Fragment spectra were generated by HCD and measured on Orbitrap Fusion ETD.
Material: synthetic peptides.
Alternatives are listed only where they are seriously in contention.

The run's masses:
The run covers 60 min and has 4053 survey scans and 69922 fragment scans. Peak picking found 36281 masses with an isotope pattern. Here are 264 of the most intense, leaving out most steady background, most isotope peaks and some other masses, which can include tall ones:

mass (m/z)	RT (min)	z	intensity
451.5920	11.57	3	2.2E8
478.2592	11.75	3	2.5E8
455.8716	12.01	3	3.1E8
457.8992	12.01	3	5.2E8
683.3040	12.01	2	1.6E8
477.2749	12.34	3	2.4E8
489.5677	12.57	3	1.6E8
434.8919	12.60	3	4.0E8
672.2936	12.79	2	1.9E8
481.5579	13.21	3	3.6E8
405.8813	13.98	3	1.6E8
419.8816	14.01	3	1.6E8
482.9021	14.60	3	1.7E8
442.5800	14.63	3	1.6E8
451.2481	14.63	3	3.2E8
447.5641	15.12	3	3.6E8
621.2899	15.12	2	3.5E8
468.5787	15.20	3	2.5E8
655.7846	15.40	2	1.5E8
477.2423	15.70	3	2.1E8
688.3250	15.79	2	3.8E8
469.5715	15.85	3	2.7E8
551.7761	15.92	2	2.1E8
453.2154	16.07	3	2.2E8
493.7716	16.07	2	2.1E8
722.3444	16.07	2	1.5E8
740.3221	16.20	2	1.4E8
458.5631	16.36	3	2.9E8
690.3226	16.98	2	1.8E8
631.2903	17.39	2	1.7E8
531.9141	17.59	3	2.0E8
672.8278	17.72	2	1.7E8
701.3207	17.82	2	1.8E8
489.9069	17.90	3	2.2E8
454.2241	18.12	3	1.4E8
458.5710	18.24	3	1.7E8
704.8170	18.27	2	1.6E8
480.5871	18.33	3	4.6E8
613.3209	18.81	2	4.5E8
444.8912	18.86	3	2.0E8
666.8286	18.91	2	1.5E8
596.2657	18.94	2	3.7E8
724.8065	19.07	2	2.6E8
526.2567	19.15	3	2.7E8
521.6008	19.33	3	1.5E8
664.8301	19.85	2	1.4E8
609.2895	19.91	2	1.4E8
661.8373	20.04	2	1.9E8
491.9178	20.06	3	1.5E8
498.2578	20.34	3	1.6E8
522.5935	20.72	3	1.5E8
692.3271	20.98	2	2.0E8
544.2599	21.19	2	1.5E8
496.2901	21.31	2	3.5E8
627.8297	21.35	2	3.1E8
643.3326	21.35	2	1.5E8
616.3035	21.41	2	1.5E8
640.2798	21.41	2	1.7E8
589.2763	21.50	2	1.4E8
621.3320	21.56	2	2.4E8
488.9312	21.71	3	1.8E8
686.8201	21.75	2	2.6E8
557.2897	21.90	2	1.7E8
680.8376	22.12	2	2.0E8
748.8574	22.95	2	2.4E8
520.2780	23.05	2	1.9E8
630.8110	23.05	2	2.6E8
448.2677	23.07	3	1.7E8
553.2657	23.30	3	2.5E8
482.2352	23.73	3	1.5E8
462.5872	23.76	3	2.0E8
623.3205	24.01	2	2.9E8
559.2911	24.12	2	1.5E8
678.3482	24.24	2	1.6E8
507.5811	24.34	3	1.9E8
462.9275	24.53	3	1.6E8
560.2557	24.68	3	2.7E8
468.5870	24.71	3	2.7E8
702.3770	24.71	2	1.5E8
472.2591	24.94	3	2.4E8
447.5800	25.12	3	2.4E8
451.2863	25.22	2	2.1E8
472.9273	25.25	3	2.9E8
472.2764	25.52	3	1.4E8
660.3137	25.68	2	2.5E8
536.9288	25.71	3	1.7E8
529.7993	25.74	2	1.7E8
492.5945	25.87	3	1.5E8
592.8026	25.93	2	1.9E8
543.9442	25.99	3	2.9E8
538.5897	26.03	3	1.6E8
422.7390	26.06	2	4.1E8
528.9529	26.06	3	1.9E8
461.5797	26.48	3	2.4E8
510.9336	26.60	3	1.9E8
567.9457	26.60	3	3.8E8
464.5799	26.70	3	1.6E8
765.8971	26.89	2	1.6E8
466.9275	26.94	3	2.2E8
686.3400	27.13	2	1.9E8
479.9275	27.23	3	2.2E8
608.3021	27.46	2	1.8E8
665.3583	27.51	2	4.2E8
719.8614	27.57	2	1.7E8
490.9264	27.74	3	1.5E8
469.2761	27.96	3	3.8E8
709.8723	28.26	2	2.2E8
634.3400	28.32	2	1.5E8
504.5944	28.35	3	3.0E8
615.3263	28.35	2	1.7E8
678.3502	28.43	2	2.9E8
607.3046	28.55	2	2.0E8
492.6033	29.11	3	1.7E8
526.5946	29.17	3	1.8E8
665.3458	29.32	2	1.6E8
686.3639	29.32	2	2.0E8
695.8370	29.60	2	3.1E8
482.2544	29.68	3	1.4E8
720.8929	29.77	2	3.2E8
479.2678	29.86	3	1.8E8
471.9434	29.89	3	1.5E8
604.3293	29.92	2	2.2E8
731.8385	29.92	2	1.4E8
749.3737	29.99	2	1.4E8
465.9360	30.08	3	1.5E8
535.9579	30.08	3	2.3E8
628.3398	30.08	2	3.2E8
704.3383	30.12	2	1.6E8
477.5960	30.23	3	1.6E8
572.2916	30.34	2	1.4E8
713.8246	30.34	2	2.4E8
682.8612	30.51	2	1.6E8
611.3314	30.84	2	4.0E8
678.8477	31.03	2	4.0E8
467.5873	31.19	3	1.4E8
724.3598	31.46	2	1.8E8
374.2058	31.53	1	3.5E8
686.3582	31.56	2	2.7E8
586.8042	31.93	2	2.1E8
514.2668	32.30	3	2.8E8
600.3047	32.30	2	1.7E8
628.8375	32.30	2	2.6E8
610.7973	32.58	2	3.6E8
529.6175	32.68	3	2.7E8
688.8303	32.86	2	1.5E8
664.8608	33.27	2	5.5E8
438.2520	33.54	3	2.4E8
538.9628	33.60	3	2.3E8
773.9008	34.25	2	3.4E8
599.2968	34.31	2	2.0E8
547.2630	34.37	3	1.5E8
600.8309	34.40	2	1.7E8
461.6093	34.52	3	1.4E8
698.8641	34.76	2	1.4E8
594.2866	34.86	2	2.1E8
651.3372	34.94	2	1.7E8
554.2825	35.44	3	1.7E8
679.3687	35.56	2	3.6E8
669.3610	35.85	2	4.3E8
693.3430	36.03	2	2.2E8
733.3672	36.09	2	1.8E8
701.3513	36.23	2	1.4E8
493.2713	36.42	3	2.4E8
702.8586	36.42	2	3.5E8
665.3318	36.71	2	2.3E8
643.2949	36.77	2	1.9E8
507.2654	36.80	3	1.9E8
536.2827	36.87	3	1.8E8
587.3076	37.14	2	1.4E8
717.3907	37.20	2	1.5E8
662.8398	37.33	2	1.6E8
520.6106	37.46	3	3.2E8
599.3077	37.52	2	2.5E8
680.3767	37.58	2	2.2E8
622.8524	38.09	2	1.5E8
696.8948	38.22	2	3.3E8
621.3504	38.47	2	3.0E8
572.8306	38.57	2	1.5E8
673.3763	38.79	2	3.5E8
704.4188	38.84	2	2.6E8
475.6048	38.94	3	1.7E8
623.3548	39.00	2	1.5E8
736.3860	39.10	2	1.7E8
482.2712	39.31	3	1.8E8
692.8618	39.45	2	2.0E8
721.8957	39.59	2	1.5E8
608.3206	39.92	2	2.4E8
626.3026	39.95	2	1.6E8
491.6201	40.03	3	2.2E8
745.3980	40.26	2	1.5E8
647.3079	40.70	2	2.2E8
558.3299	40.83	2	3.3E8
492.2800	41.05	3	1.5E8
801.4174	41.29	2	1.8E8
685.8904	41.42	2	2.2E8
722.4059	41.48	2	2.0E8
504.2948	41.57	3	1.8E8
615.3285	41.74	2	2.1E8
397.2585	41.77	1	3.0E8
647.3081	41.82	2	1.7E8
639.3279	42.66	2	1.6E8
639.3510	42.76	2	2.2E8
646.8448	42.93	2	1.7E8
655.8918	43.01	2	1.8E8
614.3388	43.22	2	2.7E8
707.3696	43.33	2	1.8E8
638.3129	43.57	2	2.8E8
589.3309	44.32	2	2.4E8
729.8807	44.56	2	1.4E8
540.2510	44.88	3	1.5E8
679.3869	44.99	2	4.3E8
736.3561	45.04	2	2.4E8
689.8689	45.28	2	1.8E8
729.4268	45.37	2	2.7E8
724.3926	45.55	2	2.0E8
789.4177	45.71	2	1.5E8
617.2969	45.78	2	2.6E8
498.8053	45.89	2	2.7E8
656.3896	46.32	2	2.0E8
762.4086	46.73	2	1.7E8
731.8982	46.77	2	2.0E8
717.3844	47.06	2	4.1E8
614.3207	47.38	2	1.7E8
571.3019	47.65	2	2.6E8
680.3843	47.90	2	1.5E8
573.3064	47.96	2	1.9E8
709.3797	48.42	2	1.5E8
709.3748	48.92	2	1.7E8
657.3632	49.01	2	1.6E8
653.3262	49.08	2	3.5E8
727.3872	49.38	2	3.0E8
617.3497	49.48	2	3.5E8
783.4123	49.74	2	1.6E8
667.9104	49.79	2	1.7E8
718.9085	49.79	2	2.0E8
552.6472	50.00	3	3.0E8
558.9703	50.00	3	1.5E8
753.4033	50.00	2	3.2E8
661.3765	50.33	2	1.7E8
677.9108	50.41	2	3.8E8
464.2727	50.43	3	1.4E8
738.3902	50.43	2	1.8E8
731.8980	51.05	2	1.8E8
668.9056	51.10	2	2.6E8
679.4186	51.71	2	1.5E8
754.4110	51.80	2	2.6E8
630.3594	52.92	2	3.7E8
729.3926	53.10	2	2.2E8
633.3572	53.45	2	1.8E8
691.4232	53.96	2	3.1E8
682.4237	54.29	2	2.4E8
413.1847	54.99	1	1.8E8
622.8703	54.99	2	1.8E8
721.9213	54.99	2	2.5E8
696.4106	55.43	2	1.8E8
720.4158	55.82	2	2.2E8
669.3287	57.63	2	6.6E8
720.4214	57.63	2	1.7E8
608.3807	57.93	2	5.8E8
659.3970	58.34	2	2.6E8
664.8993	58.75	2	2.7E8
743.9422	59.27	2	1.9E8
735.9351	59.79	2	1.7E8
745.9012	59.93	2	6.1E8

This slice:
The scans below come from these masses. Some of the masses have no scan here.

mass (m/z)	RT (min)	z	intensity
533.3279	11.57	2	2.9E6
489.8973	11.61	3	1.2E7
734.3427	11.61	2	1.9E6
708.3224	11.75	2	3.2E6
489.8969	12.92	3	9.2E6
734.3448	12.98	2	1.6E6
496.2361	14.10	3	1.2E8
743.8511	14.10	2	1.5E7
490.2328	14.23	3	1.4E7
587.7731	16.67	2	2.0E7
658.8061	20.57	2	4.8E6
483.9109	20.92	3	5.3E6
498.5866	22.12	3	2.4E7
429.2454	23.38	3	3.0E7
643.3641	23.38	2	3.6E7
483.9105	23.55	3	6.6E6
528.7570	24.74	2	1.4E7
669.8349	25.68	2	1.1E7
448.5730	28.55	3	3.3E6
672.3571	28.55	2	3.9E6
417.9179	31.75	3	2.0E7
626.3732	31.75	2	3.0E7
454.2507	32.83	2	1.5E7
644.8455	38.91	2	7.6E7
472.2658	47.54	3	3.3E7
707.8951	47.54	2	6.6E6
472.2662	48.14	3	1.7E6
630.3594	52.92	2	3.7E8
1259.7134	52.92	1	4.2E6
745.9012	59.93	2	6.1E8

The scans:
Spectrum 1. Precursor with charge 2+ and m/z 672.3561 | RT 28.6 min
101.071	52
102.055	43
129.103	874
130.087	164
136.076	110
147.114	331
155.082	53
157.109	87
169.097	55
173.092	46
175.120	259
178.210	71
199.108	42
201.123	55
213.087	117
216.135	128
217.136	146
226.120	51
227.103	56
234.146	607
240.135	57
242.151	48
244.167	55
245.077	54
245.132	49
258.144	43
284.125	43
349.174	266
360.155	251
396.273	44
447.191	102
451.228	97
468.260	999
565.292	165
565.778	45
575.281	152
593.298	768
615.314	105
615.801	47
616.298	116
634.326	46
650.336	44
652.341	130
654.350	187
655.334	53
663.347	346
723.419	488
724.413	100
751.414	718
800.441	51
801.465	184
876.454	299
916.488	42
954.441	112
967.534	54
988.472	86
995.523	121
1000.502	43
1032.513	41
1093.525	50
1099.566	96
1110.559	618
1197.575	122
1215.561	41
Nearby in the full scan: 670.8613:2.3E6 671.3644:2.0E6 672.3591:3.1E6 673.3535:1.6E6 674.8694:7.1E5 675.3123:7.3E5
Fragment ions:
- y1, 147.114
- y2, 234.146
- y3, 349.174
- y5, 593.298
- y8, 876.454
- b4, 468.260
- b6, 652.341
- b7, 751.414
- b9, 995.523
- b10, 1110.559
- b11, 1197.575
- y1-H2O, 129.103
- y1-NH3, 130.087
- y2-H2O, 216.135
- y5-H2O, 575.281
- b4-NH3, 451.228
- b6-H2O, 634.326
- b10-NH3, 1093.525
- a7, 723.419
- a9, 967.534
- precursor-H2O++, 663.347
- int(DP), 213.087
- int(PF-CO), 217.136
- int(PF), 245.132
- int(PFD), 360.155
- int(PFDS), 447.191
- a7 isotope, 724.413
Best match: RPVDPSVPFDSK (secure, 99%)

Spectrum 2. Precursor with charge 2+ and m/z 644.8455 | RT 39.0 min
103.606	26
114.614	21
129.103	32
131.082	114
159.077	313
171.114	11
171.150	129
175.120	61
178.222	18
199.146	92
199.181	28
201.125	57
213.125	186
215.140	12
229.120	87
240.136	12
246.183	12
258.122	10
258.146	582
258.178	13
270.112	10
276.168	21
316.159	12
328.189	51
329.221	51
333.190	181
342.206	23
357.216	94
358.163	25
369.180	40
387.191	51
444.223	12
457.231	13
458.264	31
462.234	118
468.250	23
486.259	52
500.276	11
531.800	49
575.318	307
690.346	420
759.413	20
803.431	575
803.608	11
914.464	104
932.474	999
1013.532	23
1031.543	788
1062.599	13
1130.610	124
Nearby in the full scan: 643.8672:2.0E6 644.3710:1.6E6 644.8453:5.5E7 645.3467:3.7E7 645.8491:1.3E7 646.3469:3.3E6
Fragment ions:
- y1, 175.120
- y2, 276.168
- y3, 333.190
- y4, 462.234
- y5, 575.318
- y6, 690.346
- y7, 803.431
- y8, 932.474
- y9, 1031.543
- y10, 1130.610
- b2, 159.077
- b3, 258.146
- b4, 357.216
- b5, 486.259
- y4-H2O, 444.223
- y8-H2O, 914.464
- b3-H2O, 240.136
- b5-H2O, 468.250
- a2, 131.082
- a4, 329.221
- a5, 458.264
- int(AV), 171.114
- int(VV-CO), 171.150
- int(VV), 199.146
- int(VE-CO), 201.125
- int(VE), 229.120
- int(VVE), 328.189
- int(VEL), 342.206
- int(ELD), 358.163
- int(VELD), 457.231
Best match: SAVVELDLEGTR (secure, 99%)

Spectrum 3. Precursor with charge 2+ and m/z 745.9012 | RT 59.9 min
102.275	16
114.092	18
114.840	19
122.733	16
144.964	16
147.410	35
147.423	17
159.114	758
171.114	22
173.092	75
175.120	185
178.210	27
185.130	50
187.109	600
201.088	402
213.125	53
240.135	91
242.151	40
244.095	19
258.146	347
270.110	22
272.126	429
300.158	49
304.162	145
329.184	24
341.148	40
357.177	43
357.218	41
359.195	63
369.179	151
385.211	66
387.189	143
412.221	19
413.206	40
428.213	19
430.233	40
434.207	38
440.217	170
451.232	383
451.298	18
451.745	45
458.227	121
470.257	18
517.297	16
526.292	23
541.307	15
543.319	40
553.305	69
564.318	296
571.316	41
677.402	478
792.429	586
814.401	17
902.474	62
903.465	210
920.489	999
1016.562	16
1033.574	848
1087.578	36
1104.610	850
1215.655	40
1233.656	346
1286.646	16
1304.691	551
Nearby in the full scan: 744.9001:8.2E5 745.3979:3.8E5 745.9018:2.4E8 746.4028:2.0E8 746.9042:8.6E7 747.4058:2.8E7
Fragment ions:
- y1, 175.120
- y2, 304.162
- y3, 451.232
- y4, 564.318
- y5, 677.402
- y6, 792.429
- y7, 920.489
- y8, 1033.574
- y9, 1104.610
- y10, 1233.656
- y11, 1304.691
- b2, 187.109
- b3, 258.146
- b4, 387.189
- b5, 458.227
- b6, 571.316
- b8, 814.401
- y3-NH3, 434.207
- y7-H2O, 902.474
- y7-NH3, 903.465
- y7-H2O++, 451.745
- y9-NH3, 1087.578
- b3-H2O, 240.135
- b4-H2O, 369.179
- b5-H2O, 440.217
- b6-H2O, 553.305
- a2, 159.114
- a4, 359.195
- a5, 430.233
- a6, 543.319
- int(VA), 171.114
- int(AE-CO), 173.092
- int(AL), 185.130
- int(AE), 201.088
- int(LQ), 242.151
- int(QD), 244.095
- int(AEA), 272.126
- int(VAE), 300.158
- int(LQD), 357.177
- int(AEAL), 385.211
- int(ALQD), 428.213
- int(LQDL), 470.257
Best match: SVAEALQDLLFER (secure, 99%)

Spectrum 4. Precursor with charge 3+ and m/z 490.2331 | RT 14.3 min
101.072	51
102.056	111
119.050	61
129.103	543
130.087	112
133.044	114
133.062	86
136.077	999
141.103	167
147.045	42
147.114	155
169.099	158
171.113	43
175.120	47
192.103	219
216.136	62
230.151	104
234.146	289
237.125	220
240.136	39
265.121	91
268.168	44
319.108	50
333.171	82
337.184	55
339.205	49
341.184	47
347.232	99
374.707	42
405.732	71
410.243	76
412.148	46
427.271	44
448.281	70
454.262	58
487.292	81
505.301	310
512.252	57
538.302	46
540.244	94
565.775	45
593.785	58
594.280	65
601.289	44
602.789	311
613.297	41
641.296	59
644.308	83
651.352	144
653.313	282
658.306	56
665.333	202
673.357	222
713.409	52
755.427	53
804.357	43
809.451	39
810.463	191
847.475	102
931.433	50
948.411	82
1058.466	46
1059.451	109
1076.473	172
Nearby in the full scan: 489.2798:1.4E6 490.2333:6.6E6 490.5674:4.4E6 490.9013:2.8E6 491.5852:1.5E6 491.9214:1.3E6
Fragment ions:
- y1, 147.114
- y2, 234.146
- y3, 347.232
- y4, 448.281
- y5, 505.301
- y6, 665.333
- y6++, 333.171
- y9, 948.411
- y10, 1076.473
- y11++, 602.789
- y12++, 653.313
- b2, 265.121
- b7, 804.357
- y1-H2O, 129.103
- y1-NH3, 130.087
- y2-H2O, 216.136
- y5-H2O, 487.292
- y10-H2O, 1058.466
- y10-NH3, 1059.451
- y11-H2O++, 593.785
- y11-NH3++, 594.280
- y12-H2O++, 644.308
- a2, 237.125
- int(TK), 230.151
- int(C(+57.02)GT), 319.108
- int(QD(-18.01)GE), 412.148
- imm(Q), 101.072
- imm(E), 102.056
- imm(C(cam)), 133.044
- imm(Y), 136.077
Best match: YTKQD(-18.01)GEC(+57.02)GTLSK (uncertain, 60%); else YTKQDGE(-18.01)C(+57.02)GTLSK (outside chance, 25%)

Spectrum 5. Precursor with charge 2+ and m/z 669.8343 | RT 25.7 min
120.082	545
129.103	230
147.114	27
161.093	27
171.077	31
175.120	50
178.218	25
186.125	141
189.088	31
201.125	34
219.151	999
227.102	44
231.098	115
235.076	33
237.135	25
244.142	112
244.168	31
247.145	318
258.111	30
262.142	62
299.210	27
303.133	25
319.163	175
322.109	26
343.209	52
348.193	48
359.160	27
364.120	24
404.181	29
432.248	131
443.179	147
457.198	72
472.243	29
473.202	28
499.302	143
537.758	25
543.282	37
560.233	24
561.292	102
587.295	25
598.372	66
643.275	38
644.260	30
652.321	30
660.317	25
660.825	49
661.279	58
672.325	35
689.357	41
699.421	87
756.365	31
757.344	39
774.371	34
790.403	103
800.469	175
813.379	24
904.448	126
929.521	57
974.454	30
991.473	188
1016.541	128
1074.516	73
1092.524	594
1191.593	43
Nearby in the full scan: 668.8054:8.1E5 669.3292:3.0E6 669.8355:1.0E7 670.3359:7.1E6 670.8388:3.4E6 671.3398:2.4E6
Fragment ions:
- y2, 262.142
- y3, 319.163
- y4, 432.248
- y5, 561.292
- y6, 689.357
- y7, 790.403
- y8, 904.448
- y9, 991.473
- y10, 1092.524
- y11, 1191.593
- b2, 247.145
- b3, 348.193
- y5-H2O, 543.282
- y6-NH3, 672.325
- y9-NH3, 974.454
- y10-H2O, 1074.516
- y10-H2O++, 537.758
- y11-H2O++, 587.295
- a2, 219.151
- precursor-H2O++, 660.825
- int(TS-CO), 161.093
- int(TS-H2O), 171.077
- int(GK), 186.125
- int(TS), 189.088
- int(VT), 201.125
- int(QE), 258.111
- int(LGK), 299.210
- int(TSN), 303.133
- int(TQE), 359.160
- int(TSNT), 404.181
- int(TQEL), 472.243
- int(NTQE), 473.202
- imm(F), 120.082
Best match: FVTSNTQELGKD (secure, 99%)

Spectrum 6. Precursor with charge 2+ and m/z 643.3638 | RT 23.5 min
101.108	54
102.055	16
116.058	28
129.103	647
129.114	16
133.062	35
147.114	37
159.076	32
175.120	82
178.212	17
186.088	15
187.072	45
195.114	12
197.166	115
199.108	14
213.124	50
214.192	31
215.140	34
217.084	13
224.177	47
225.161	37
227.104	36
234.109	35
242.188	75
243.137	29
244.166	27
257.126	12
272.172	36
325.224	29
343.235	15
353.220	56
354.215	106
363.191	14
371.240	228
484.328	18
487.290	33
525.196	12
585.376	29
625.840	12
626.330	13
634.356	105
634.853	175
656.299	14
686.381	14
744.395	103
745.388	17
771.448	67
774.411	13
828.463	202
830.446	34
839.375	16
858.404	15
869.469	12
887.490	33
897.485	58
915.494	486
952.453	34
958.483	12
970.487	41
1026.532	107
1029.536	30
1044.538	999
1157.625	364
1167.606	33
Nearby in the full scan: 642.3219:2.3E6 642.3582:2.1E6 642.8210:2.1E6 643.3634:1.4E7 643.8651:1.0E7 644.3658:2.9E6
Fragment ions:
- y1, 175.120
- y4, 484.328
- y5, 585.376
- y7, 771.448
- y8, 828.463
- y10, 1044.538
- y11, 1157.625
- b2, 242.188
- b9, 915.494
- y10-H2O, 1026.532
- b2-H2O, 224.177
- b2-NH3, 225.161
- b3-H2O, 353.220
- b9-H2O, 897.485
- a1, 101.108
- a2, 214.192
- a3, 343.235
- a9, 887.490
- precursor-H2O++, 634.356
- precursor-NH3++, 634.853
- int(GT), 159.076
- int(GE), 187.072
- int(TI), 215.140
- int(ES), 217.084
- int(IE), 243.137
- imm(E), 102.055
- imm(R), 129.114
Best match: KIESGEGTIPVR (secure, 99%)

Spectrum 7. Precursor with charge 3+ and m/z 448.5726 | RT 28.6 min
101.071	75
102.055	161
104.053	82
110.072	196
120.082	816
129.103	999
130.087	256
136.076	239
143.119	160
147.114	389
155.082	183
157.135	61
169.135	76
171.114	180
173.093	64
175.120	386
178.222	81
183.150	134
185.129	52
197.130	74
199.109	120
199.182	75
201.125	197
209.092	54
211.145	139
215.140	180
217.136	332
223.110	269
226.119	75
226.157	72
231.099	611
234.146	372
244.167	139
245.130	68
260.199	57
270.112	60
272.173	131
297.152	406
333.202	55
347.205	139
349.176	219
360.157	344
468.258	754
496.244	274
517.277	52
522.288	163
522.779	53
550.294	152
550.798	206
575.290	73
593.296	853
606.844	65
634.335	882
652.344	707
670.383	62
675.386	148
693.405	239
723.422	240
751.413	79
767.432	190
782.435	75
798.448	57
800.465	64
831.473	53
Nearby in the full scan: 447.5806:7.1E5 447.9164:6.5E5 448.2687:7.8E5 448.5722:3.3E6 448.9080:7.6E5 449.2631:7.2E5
The same neutral mass as scan 1, in a different charge state and at about the same time. Recurring here: that scan's b4, b6, b7, y1, y2, y3 and y5.
Fragment ions:
- y1, 147.114
- y2, 234.146
- y3, 349.176
- y4, 496.244
- y5, 593.296
- y5++, 297.152
- b4, 468.258
- b6, 652.344
- b7, 751.413
- y1-H2O, 129.103
- y1-NH3, 130.087
- y5-H2O, 575.290
- b4-NH3++, 226.119
- b6-H2O, 634.335
- a7, 723.422
- int(PV-CO), 169.135
- int(PV), 197.130
- int(PF-CO), 217.136
- int(PF), 245.130
- int(PFD), 360.157
- imm(F), 120.082
Best match: RPVDPSVPFDSK (secure, 99%)

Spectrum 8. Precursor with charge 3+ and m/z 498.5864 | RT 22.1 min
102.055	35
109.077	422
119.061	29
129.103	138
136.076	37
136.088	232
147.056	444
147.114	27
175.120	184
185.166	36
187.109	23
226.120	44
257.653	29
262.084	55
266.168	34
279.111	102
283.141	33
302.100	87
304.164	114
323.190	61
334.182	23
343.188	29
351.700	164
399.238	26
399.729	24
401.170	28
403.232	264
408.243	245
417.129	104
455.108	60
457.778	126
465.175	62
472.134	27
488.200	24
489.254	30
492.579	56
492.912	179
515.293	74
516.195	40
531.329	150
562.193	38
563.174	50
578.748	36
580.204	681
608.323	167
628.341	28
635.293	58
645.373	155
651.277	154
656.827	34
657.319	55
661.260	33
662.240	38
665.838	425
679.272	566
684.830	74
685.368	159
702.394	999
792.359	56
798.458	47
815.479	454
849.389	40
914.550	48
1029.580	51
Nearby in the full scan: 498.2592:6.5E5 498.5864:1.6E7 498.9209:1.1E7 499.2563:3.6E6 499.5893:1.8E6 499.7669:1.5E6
Fragment ions:
- y1, 175.120
- y2, 304.164
- y3, 403.232
- y4, 531.329
- y4++, 266.168
- y5, 645.373
- y5++, 323.190
- y6, 702.394
- y6++, 351.700
- y7, 815.479
- y7++, 408.243
- y8, 914.550
- y8++, 457.778
- y9, 1029.580
- y9++, 515.293
- y11++, 608.323
- y12++, 665.838
- b2, 279.111
- b4, 465.175
- b5, 580.204
- b6, 679.272
- b7, 792.359
- y4-NH3++, 257.653
- y5-NH3, 628.341
- y6-NH3, 685.368
- y6-NH3++, 343.188
- y7-NH3, 798.458
- y7-H2O++, 399.238
- y7-NH3++, 399.729
- y12-H2O++, 656.827
- y12-NH3++, 657.319
- b5-H2O, 562.193
- b6-H2O, 661.260
- a1, 136.088
- a6, 651.277
- precursor-H2O+++, 492.579
- precursor-NH3+++, 492.912
- int(DGE), 302.100
- int(GEDV), 401.170
- int(DGED), 417.129
- imm(E), 102.055
Best match: (+26.02)-HDGEDVLGNKVER (probable, 85%)

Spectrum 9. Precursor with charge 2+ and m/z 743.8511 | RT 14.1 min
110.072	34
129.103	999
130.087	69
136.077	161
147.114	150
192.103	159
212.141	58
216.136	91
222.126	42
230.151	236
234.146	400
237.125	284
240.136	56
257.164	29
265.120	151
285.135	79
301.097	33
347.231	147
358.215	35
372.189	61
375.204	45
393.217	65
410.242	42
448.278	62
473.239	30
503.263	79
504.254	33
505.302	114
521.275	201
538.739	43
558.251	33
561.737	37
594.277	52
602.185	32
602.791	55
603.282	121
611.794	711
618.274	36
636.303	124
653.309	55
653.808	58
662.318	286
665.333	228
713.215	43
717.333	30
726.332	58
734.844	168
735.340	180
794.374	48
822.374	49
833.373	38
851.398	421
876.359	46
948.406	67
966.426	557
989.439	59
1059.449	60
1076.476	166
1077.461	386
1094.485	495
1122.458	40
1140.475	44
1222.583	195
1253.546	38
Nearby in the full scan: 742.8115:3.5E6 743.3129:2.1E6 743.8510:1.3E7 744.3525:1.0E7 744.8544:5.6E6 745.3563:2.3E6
Fragment ions:
- y1, 147.114
- y2, 234.146
- y3, 347.231
- y4, 448.278
- y5, 505.302
- y6, 665.333
- y7, 794.374
- y8, 851.398
- y9, 966.426
- y10, 1094.485
- y11, 1222.583
- y11++, 611.794
- y12++, 662.318
- b2, 265.120
- b3, 393.217
- b4, 521.275
- b5, 636.303
- b7, 822.374
- b10, 1140.475
- b11, 1253.546
- y1-H2O, 129.103
- y1-NH3, 130.087
- y2-H2O, 216.136
- y9-H2O, 948.406
- y10-H2O, 1076.476
- y10-NH3, 1077.461
- y10-H2O++, 538.739
- y11-H2O++, 602.791
- y11-NH3++, 603.282
- y12-H2O++, 653.309
- y12-NH3++, 653.808
- b3-H2O, 375.204
- b4-H2O, 503.263
- b4-NH3, 504.254
- b10-H2O, 1122.458
- b10-H2O++, 561.737
- a2, 237.125
- precursor-H2O++, 734.844
- precursor-NH3++, 735.340
- int(TK-H2O), 212.141
- int(TK), 230.151
- int(KQ), 257.164
- int(TKQ), 358.215
- int(KQD), 372.189
- int(TKQD), 473.239
- imm(Y), 136.077
Best match: YTKQDGEC(+57.02)GTLSK (secure, 99%)

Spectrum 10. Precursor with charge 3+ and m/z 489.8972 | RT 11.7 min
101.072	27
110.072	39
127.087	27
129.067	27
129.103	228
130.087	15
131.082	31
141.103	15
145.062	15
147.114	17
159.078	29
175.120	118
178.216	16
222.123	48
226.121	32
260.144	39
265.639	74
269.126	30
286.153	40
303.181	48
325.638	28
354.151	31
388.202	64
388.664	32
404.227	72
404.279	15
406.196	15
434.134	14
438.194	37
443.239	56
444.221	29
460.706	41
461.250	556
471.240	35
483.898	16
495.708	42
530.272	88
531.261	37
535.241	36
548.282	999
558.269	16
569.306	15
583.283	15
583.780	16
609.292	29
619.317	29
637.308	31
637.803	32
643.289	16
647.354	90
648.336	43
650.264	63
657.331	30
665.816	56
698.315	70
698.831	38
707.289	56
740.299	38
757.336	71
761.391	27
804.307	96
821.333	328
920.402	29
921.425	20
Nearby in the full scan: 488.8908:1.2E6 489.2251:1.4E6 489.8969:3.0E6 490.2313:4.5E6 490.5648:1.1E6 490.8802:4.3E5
Fragment ions:
- y1, 175.120
- y2, 303.181
- y3, 404.227
- y4, 461.250
- y5, 548.282
- y6, 647.354
- y7, 761.391
- b2, 260.144
- b3, 388.202
- b4, 535.241
- b5, 650.264
- b5++, 325.638
- b6, 707.289
- b6++, 354.151
- b7, 821.333
- b8, 920.402
- b8++, 460.706
- y2-NH3, 286.153
- y4-H2O, 443.239
- y4-NH3, 444.221
- y4-H2O++, 222.123
- y5-H2O, 530.272
- y5-NH3, 531.261
- y5-H2O++, 265.639
- b4-CH4SO, 471.240
- b6-CH4SO, 643.289
- b7-CH4SO, 757.336
- b7-NH3, 804.307
- b9-NH3++, 495.708
- precursor-H2O+++, 483.898
- int(GT-CO), 131.082
- int(SG), 145.062
- int(GT), 159.078
- int(M(+15.99)DGN), 434.134
- imm(Q), 101.072
Best match: KMQM(+15.99)DGNVSGTQR (secure, 98%)

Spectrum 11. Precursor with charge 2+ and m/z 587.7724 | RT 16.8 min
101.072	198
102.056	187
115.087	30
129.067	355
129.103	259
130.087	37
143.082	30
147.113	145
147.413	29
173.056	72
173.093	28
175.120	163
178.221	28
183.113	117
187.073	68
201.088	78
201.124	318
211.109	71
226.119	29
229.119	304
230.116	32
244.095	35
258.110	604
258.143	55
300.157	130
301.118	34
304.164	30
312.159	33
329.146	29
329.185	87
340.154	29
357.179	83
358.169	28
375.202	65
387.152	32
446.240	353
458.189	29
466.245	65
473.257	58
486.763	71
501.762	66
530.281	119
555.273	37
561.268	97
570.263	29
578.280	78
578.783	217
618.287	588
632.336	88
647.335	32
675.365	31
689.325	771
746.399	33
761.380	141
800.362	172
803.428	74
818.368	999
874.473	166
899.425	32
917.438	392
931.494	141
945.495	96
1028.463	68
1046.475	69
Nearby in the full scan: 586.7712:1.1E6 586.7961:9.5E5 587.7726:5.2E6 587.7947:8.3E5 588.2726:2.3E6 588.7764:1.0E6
Fragment ions:
- y1, 175.120
- y2, 304.164
- y3, 375.202
- y4, 446.240
- y5, 561.268
- y6, 618.287
- y7, 689.325
- y8, 818.368
- y9, 917.438
- y10, 1046.475
- b2, 129.067
- b3, 258.110
- b4, 357.179
- y3-NH3, 358.169
- y9-H2O, 899.425
- y10-H2O, 1028.463
- a2, 101.072
- a3, 230.116
- a4, 329.185
- int(AA-CO), 115.087
- int(AA), 143.082
- int(GD), 173.056
- int(AE-CO), 173.093
- int(DA), 187.073
- int(AE), 201.088
- int(EV-CO), 201.124
- int(EV-H2O), 211.109
- int(EV), 229.119
- int(AGD), 244.095
- int(AEV), 300.157
- int(DAAE), 387.152
- imm(E), 102.056
Best match: GAEVEAGDAAER (secure, 99%)

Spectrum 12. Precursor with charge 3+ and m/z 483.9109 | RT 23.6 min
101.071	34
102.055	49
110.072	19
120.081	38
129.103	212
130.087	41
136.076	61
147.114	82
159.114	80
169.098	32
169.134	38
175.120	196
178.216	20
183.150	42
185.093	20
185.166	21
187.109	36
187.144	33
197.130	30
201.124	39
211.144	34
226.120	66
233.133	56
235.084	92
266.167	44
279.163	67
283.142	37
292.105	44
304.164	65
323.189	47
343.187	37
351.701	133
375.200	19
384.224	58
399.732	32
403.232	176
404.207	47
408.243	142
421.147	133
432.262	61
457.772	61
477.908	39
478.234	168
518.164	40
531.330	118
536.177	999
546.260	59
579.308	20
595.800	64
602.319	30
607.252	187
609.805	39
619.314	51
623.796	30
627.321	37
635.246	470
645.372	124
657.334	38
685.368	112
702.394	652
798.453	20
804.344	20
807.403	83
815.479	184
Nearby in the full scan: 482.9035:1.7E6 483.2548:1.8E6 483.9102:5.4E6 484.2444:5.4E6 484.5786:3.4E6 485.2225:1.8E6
Relative to scan 8, the neutral mass is about 44.03 Da lighter. The peaks in common include that scan's y4, y4++, y5, y5++, y6, y6++, y7 and y7++. Shifted by that mass: that scan's b2 to 235.084, b4 to 421.147, b5 to 536.177, b6 to 635.246.
Fragment ions:
- y1, 175.120
- y2, 304.164
- y3, 403.232
- y4, 531.330
- y4++, 266.167
- y5, 645.372
- y5++, 323.189
- y6, 702.394
- y6++, 351.701
- y7, 815.479
- y7++, 408.243
- b2, 235.084
- b3, 292.105
- b4, 421.147
- b5, 536.177
- b6, 635.246
- y6-NH3, 685.368
- y6-NH3++, 343.187
- y7-NH3, 798.453
- y7-NH3++, 399.732
- b5-H2O, 518.164
- a6, 607.252
- precursor-H2O+++, 477.908
- precursor-NH3+++, 478.234
- int(VLGN), 384.224
- imm(E), 102.055
- imm(H), 110.072
Best match: HD(-18.01)GEDVLGNKVER (probable, 85%)

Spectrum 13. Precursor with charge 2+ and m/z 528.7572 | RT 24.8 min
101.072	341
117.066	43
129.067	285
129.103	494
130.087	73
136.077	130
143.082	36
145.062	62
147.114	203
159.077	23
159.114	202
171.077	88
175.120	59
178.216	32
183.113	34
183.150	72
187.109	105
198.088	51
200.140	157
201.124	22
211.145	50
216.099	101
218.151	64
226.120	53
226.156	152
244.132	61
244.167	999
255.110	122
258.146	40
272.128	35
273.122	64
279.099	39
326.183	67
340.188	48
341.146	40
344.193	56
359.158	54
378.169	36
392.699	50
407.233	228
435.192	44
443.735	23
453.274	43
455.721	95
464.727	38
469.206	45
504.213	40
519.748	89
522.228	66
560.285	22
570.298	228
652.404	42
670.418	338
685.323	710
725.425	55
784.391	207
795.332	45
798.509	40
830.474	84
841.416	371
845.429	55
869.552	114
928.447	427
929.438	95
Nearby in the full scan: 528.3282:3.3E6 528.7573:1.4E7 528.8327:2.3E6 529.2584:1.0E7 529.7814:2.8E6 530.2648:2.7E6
Fragment ions:
- y1, 147.114
- y2, 244.167
- y3, 407.233
- y4, 570.298
- y5, 685.323
- y6, 784.391
- y6++, 392.699
- y7, 841.416
- y8, 928.447
- y8++, 464.727
- b2, 216.099
- b3, 273.122
- y1-H2O, 129.103
- y1-NH3, 130.087
- y2-H2O, 226.156
- y8-H2O++, 455.721
- b2-H2O, 198.088
- b3-H2O, 255.110
- b5-H2O, 469.206
- b7-H2O, 795.332
- a1, 101.072
- precursor-H2O++, 519.748
- int(SG-CO), 117.066
- int(SG), 145.062
- int(SGV-H2O), 226.120
- int(SGV), 244.132
- int(GVD), 272.128
- int(DY), 279.099
- int(SGVD), 359.158
- int(VDY), 378.169
- int(GVDY), 435.192
- imm(Y), 136.077
- y8 isotope, 929.438
Best match: QSGVDYYPK (secure, 99%)

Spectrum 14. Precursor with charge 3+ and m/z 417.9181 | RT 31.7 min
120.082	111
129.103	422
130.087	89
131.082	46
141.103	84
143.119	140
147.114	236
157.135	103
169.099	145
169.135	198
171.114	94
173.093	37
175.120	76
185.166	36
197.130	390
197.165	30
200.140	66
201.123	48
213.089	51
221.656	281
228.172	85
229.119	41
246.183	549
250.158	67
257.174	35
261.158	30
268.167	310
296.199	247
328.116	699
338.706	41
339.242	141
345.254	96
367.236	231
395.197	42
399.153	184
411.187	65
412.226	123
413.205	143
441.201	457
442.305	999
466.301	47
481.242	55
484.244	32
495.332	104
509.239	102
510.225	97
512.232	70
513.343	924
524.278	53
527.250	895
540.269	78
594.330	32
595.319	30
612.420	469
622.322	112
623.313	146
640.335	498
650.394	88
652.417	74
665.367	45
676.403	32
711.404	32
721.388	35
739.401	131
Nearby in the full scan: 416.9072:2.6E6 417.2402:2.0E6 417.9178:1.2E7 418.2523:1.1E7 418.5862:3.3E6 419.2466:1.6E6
Fragment ions:
- y1, 147.114
- y2, 246.183
- y3, 345.254
- y4, 442.305
- y4++, 221.656
- y5, 513.343
- y5++, 257.174
- b2, 200.140
- b4, 412.226
- b5, 527.250
- b6, 640.335
- b7, 739.401
- y1-H2O, 129.103
- y1-NH3, 130.087
- y2-H2O, 228.172
- b4-NH3, 395.197
- b5-H2O, 509.239
- b5-NH3, 510.225
- b6-H2O, 622.322
- b6-NH3, 623.313
- b7-H2O, 721.388
- a7, 711.404
- int(AP-CO), 141.103
- int(VA-CO), 143.119
- int(AP), 169.099
- int(PV-CO), 169.135
- int(VA), 171.114
- int(PV), 197.130
- int(DL-CO), 201.123
- int(PD), 213.089
- int(DL), 229.119
- int(VAP), 268.167
- int(PVV), 296.199
- int(PDD), 328.116
- int(VAPV), 367.236
- int(APDD), 399.153
- int(PDDL), 441.201
- int(PDDLV), 540.269
Best match: KAPDDLVAPVVK (secure, 99%)

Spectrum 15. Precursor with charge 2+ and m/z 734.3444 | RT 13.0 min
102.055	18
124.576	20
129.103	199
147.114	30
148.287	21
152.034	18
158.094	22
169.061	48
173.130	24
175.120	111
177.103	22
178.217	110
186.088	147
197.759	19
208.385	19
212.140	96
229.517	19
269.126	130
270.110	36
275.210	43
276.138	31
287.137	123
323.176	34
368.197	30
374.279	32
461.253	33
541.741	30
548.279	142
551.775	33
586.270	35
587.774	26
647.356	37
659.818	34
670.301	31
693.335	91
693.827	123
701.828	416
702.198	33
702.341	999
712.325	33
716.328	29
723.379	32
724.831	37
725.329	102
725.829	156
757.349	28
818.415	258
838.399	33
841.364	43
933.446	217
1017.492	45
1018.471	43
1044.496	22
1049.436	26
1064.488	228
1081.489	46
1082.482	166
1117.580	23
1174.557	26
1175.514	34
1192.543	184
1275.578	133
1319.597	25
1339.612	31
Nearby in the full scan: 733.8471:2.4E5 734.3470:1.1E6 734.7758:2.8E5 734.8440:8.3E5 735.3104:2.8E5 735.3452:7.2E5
The same neutral mass as scan 10, in a different charge state. A modification may sit on another residue here, which would move the fragments between the two sites. Shared peaks include scan 10's y1, y4, y5 and y6.
Fragment ions:
- y1, 175.120
- y4, 461.253
- y5, 548.279
- y6, 647.356
- y8, 818.415
- y9, 933.446
- y11, 1192.543
- y12, 1339.612
- y12++, 670.301
- b2, 276.138
- b10, 1064.488
- y1-NH3, 158.094
- y11-H2O, 1174.557
- y11-NH3, 1175.514
- y11-H2O++, 587.774
- b2-CH4SO, 212.140
- b5-CH4SO, 586.270
- b12-H2O, 1275.578
- precursor-CH4SO++, 702.341
- precursor-H2O++, 725.329
- precursor-NH3++, 725.829
Best match: KM(+15.99)QMDGNVSGTQR (secure, 99%)
Another precursor seems to contribute: GQTVNEDSM(+15.99)DVKK (2+), giving y1 147.114, b2 186.088, y2 275.210, b3 287.137, y3 374.279, y6 723.379, y7 838.399, y9 1081.489

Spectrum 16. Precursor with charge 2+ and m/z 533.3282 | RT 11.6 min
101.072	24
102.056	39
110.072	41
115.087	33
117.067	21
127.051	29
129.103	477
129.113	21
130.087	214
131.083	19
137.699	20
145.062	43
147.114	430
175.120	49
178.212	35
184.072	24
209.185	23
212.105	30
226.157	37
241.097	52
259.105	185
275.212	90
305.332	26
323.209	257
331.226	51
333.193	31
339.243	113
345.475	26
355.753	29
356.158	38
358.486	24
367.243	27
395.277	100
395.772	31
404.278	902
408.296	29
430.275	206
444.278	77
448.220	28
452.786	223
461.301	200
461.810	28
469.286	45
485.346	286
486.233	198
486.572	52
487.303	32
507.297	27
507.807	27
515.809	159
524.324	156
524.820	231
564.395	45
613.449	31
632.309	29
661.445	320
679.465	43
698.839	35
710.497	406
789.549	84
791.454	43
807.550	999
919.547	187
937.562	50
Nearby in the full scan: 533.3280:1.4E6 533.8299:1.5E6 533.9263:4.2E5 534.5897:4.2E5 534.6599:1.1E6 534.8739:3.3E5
Fragment ions:
- y1, 147.114
- y2, 275.212
- y4, 485.346
- y5, 613.449
- y6, 710.497
- y6++, 355.753
- y7, 807.550
- y7++, 404.278
- y8++, 461.301
- b2, 145.062
- b3, 259.105
- b4, 356.158
- b8, 791.454
- b9, 919.547
- y1-H2O, 129.103
- y1-NH3, 130.087
- y7-NH3++, 395.772
- y8-NH3++, 452.786
- b2-H2O, 127.051
- b3-H2O, 241.097
- a2, 117.067
- precursor-H2O++, 524.324
- precursor-NH3++, 524.820
- int(NP), 212.105
- int(PK), 226.157
- int(PPK), 323.209
- int(KPL), 339.243
- int(PKPLK), 564.395
- int(PPKPLK), 661.445
- y8++ isotope, 461.810
Best match: GSNPPKPLKK (secure, 99%)

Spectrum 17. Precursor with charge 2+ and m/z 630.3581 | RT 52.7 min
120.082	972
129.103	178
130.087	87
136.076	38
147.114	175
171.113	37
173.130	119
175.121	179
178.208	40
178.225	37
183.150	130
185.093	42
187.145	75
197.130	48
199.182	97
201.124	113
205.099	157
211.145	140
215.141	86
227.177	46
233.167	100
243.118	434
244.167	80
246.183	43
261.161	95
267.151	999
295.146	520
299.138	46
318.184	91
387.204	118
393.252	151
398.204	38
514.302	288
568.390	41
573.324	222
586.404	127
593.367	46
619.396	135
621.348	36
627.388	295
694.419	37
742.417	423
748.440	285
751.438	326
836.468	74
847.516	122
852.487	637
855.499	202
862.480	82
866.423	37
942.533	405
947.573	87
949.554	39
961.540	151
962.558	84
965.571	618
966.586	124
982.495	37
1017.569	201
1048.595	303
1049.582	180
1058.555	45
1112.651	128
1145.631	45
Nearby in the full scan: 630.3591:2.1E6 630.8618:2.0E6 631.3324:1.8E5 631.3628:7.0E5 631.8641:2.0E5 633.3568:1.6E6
Fragment ions:
- y1, 175.121
- y4, 514.302
- y5, 627.388
- y6, 742.417
- y7, 855.499
- y8, 942.533
- y10, 1112.651
- b2, 205.099
- b3, 318.184
- b4-H2O, 387.204
- precursor-H2O++, 621.348
- imm(F), 120.082
Best match: FGLSIDIPLER (secure, 99%)

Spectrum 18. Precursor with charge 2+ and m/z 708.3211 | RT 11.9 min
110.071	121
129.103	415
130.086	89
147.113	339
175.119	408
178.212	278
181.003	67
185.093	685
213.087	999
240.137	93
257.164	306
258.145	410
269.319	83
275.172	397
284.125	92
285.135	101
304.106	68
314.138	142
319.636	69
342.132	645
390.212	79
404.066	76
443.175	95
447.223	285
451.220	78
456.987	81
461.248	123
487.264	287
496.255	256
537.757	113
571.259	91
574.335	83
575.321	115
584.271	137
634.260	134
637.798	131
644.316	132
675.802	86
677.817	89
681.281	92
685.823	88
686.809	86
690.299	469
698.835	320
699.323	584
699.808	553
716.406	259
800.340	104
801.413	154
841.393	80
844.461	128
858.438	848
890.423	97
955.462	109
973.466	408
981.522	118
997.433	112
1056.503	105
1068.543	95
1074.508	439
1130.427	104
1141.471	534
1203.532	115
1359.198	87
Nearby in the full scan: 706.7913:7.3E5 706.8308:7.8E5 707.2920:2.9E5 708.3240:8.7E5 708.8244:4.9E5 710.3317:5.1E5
Fragment ions:
- y1, 147.113
- y2, 275.172
- y4, 447.223
- y5, 575.321
- y7, 801.413
- y8, 858.438
- y9, 973.466
- y10, 1074.508
- y10++, 537.757
- y11, 1203.532
- y12++, 637.798
- b2, 213.087
- b3, 342.132
- b4, 443.175
- b11, 1141.471
- y1-H2O, 129.103
- y1-NH3, 130.086
- y2-H2O, 257.164
- y2-NH3, 258.145
- y8-NH3, 841.393
- y9-H2O, 955.462
- y10-H2O, 1056.503
- a2, 185.093
- a3, 314.138
- precursor-H2O++, 699.323
- precursor-NH3++, 699.808
- int(GPE), 284.125
Best match: (+26.02)-DAETDGPEKGDQK (probable, 90%)

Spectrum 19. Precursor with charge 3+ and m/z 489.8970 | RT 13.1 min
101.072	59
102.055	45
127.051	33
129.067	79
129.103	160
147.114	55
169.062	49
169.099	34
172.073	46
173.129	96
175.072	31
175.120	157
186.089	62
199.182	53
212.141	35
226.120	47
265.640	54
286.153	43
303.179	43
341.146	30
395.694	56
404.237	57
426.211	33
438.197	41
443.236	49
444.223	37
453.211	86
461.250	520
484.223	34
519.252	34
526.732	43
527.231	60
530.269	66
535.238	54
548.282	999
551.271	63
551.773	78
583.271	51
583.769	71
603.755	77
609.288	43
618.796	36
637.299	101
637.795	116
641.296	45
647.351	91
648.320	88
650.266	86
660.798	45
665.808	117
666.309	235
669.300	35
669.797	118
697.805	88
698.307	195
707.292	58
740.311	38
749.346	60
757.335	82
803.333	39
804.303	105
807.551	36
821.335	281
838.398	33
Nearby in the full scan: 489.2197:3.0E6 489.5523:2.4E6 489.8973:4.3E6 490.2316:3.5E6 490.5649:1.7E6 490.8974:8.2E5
Same precursor as scan 10. The peaks in common include that scan's b5, b6, b7, y1, y2, y4, y5 and y6.
Fragment ions:
- y1, 175.120
- y2, 303.179
- y4, 461.250
- y5, 548.282
- y6, 647.351
- b4, 535.238
- b5, 650.266
- b6, 707.292
- b7, 821.335
- y2-NH3, 286.153
- y4-H2O, 443.236
- y4-NH3, 444.223
- y5-H2O, 530.269
- y5-H2O++, 265.640
- b7-CH4SO, 757.335
- b7-NH3, 804.303
- precursor-NH3+++, 484.223
- int(GN), 172.073
- imm(Q), 101.072
Best match: KMQM(+15.99)DGNVSGTQR (uncertain, 55%); else KM(+15.99)QMDGNVSGTQR (uncertain, 40%)

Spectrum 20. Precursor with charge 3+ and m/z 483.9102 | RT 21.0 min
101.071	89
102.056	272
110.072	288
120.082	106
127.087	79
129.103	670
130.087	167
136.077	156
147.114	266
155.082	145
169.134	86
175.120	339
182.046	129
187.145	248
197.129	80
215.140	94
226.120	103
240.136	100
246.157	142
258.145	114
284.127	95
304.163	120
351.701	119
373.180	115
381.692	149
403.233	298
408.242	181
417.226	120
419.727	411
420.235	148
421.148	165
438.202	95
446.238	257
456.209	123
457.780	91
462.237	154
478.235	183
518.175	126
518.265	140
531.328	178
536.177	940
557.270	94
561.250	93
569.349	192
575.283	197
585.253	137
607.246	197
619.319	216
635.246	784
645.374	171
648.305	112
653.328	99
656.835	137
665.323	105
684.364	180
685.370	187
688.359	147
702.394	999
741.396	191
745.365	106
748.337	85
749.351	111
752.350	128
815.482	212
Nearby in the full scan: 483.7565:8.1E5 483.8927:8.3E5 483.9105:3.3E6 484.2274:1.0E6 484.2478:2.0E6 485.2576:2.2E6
Fragment ions:
- y1, 175.120
- y2, 304.163
- y3, 403.233
- y4, 531.328
- y5, 645.374
- y6, 702.394
- y6++, 351.701
- y7, 815.482
- y7++, 408.242
- y8++, 457.780
- y12++, 656.835
- b4, 421.148
- b5, 536.177
- b6, 635.246
- b7, 748.337
- y6-NH3, 685.370
- a6, 607.246
- precursor-NH3+++, 478.235
- imm(E), 102.056
- imm(H), 110.072
Best match: HD(-18.01)GEDVLGNKVER (uncertain, 40%); else HDGE(-18.01)DVLGNKVER (outside chance, 25%); else HDGED(-18.01)VLGNKVER (outside chance, 20%)

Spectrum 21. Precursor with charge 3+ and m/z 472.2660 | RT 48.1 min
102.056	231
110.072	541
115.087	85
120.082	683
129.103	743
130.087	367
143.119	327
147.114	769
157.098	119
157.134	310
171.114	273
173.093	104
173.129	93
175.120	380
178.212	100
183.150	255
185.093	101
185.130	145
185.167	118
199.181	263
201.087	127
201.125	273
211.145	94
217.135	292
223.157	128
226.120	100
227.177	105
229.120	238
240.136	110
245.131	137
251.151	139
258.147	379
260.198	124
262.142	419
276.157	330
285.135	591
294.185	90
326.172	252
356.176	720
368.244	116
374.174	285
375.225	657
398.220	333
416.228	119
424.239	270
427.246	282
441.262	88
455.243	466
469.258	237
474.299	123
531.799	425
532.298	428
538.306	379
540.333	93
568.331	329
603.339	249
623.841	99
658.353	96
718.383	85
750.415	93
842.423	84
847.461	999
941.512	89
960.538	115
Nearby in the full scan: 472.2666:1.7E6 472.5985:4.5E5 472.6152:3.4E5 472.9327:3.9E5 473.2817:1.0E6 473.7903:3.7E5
Fragment ions:
- y1, 147.114
- y2, 276.157
- y3, 375.225
- y4, 474.299
- y5, 603.339
- y6, 750.415
- y7, 847.461
- y7++, 424.239
- y8, 960.538
- y11++, 658.353
- b2, 171.114
- b4, 455.243
- b5, 568.331
- b8, 941.512
- y1-H2O, 129.103
- y1-NH3, 130.087
- y2-H2O, 258.147
- a2, 143.119
- a4, 427.246
- a5, 540.333
- int(IP-CO), 183.150
- int(EV-CO), 201.125
- int(IP), 211.145
- int(PF-CO), 217.135
- int(HI-CO), 223.157
- int(EV), 229.120
- int(PF), 245.131
- int(HI), 251.151
- int(FH), 285.135
- int(AFH), 356.176
- int(PFE), 374.174
- int(FHI), 398.220
- int(AFHI), 469.258
- imm(E), 102.056
- imm(H), 110.072
- imm(F), 120.082
Best match: VAFHIPFEVVEK (secure, 99%)

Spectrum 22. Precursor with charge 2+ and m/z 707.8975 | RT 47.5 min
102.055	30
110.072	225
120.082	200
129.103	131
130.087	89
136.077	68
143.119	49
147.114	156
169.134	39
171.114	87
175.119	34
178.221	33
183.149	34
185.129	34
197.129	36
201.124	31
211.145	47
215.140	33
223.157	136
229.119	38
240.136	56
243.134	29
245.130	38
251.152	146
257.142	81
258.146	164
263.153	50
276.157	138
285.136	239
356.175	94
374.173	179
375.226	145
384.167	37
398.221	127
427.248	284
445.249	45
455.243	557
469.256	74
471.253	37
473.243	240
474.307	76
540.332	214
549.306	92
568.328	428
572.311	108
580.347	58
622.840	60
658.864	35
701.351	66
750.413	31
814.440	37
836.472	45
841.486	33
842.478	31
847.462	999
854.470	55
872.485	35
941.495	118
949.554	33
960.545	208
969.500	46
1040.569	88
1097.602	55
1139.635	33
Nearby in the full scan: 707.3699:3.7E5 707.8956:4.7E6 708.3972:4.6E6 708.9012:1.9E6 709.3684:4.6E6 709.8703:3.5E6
Same neutral mass as scan 21, in a different charge state. Recurring here: scan 21's b5, b8, y1, y2, y3, y6, y7 and y8.
Fragment ions:
- y1, 147.114
- y2, 276.157
- y3, 375.226
- y6, 750.413
- y7, 847.462
- y8, 960.545
- y9, 1097.602
- y9++, 549.306
- y10++, 622.840
- b2, 171.114
- b4, 455.243
- b5, 568.328
- b8, 941.495
- b8++, 471.253
- b9, 1040.569
- b10, 1139.635
- y1-H2O, 129.103
- y1-NH3, 130.087
- y2-H2O, 258.146
- a2, 143.119
- a4, 427.248
- a5, 540.332
- int(IP-CO), 183.149
- int(EV-CO), 201.124
- int(IP), 211.145
- int(HI-CO), 223.157
- int(EV), 229.119
- int(PF), 245.130
- int(HI), 251.152
- int(FH-CO), 257.142
- int(FH), 285.136
- int(AFH), 356.175
- int(PFE), 374.173
- int(FHI), 398.221
- int(AFHI), 469.256
- int(PFEV), 473.243
- int(PFEVV), 572.311
- int(PFEVVE), 701.351
- imm(E), 102.055
- imm(H), 110.072
- imm(F), 120.082
Best match: VAFHIPFEVVEK (secure, 99%)

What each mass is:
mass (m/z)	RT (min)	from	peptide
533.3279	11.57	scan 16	GSNPPKPLKK
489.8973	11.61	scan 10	KMQM(+15.99)DGNVSGTQR
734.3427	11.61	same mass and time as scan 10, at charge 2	KMQM(+15.99)DGNVSGTQR
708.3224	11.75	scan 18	(+26.02)-DAETDGPEKGDQK
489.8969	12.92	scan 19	KMQM(+15.99)DGNVSGTQR (site uncertain)
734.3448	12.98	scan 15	KM(+15.99)QMDGNVSGTQR
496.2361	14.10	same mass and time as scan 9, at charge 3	YTKQDGEC(+57.02)GTLSK
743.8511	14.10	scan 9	YTKQDGEC(+57.02)GTLSK
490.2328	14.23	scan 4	YTKQD(-18.01)GEC(+57.02)GTLSK (site uncertain)
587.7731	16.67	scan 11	GAEVEAGDAAER
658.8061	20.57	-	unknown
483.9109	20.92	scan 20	HD(-18.01)GEDVLGNKVER (site uncertain)
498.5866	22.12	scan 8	(+26.02)-HDGEDVLGNKVER
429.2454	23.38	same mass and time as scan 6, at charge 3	KIESGEGTIPVR
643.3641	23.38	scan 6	KIESGEGTIPVR
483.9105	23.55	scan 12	HD(-18.01)GEDVLGNKVER
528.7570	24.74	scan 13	QSGVDYYPK
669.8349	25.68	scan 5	FVTSNTQELGKD
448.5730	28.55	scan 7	RPVDPSVPFDSK
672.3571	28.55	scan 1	RPVDPSVPFDSK
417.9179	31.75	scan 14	KAPDDLVAPVVK
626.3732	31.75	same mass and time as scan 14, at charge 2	KAPDDLVAPVVK
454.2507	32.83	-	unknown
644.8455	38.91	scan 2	SAVVELDLEGTR
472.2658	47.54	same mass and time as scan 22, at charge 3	VAFHIPFEVVEK
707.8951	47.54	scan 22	VAFHIPFEVVEK
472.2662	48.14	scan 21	VAFHIPFEVVEK
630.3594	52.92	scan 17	FGLSIDIPLER
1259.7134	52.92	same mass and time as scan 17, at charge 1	FGLSIDIPLER
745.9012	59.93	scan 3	SVAEALQDLLFER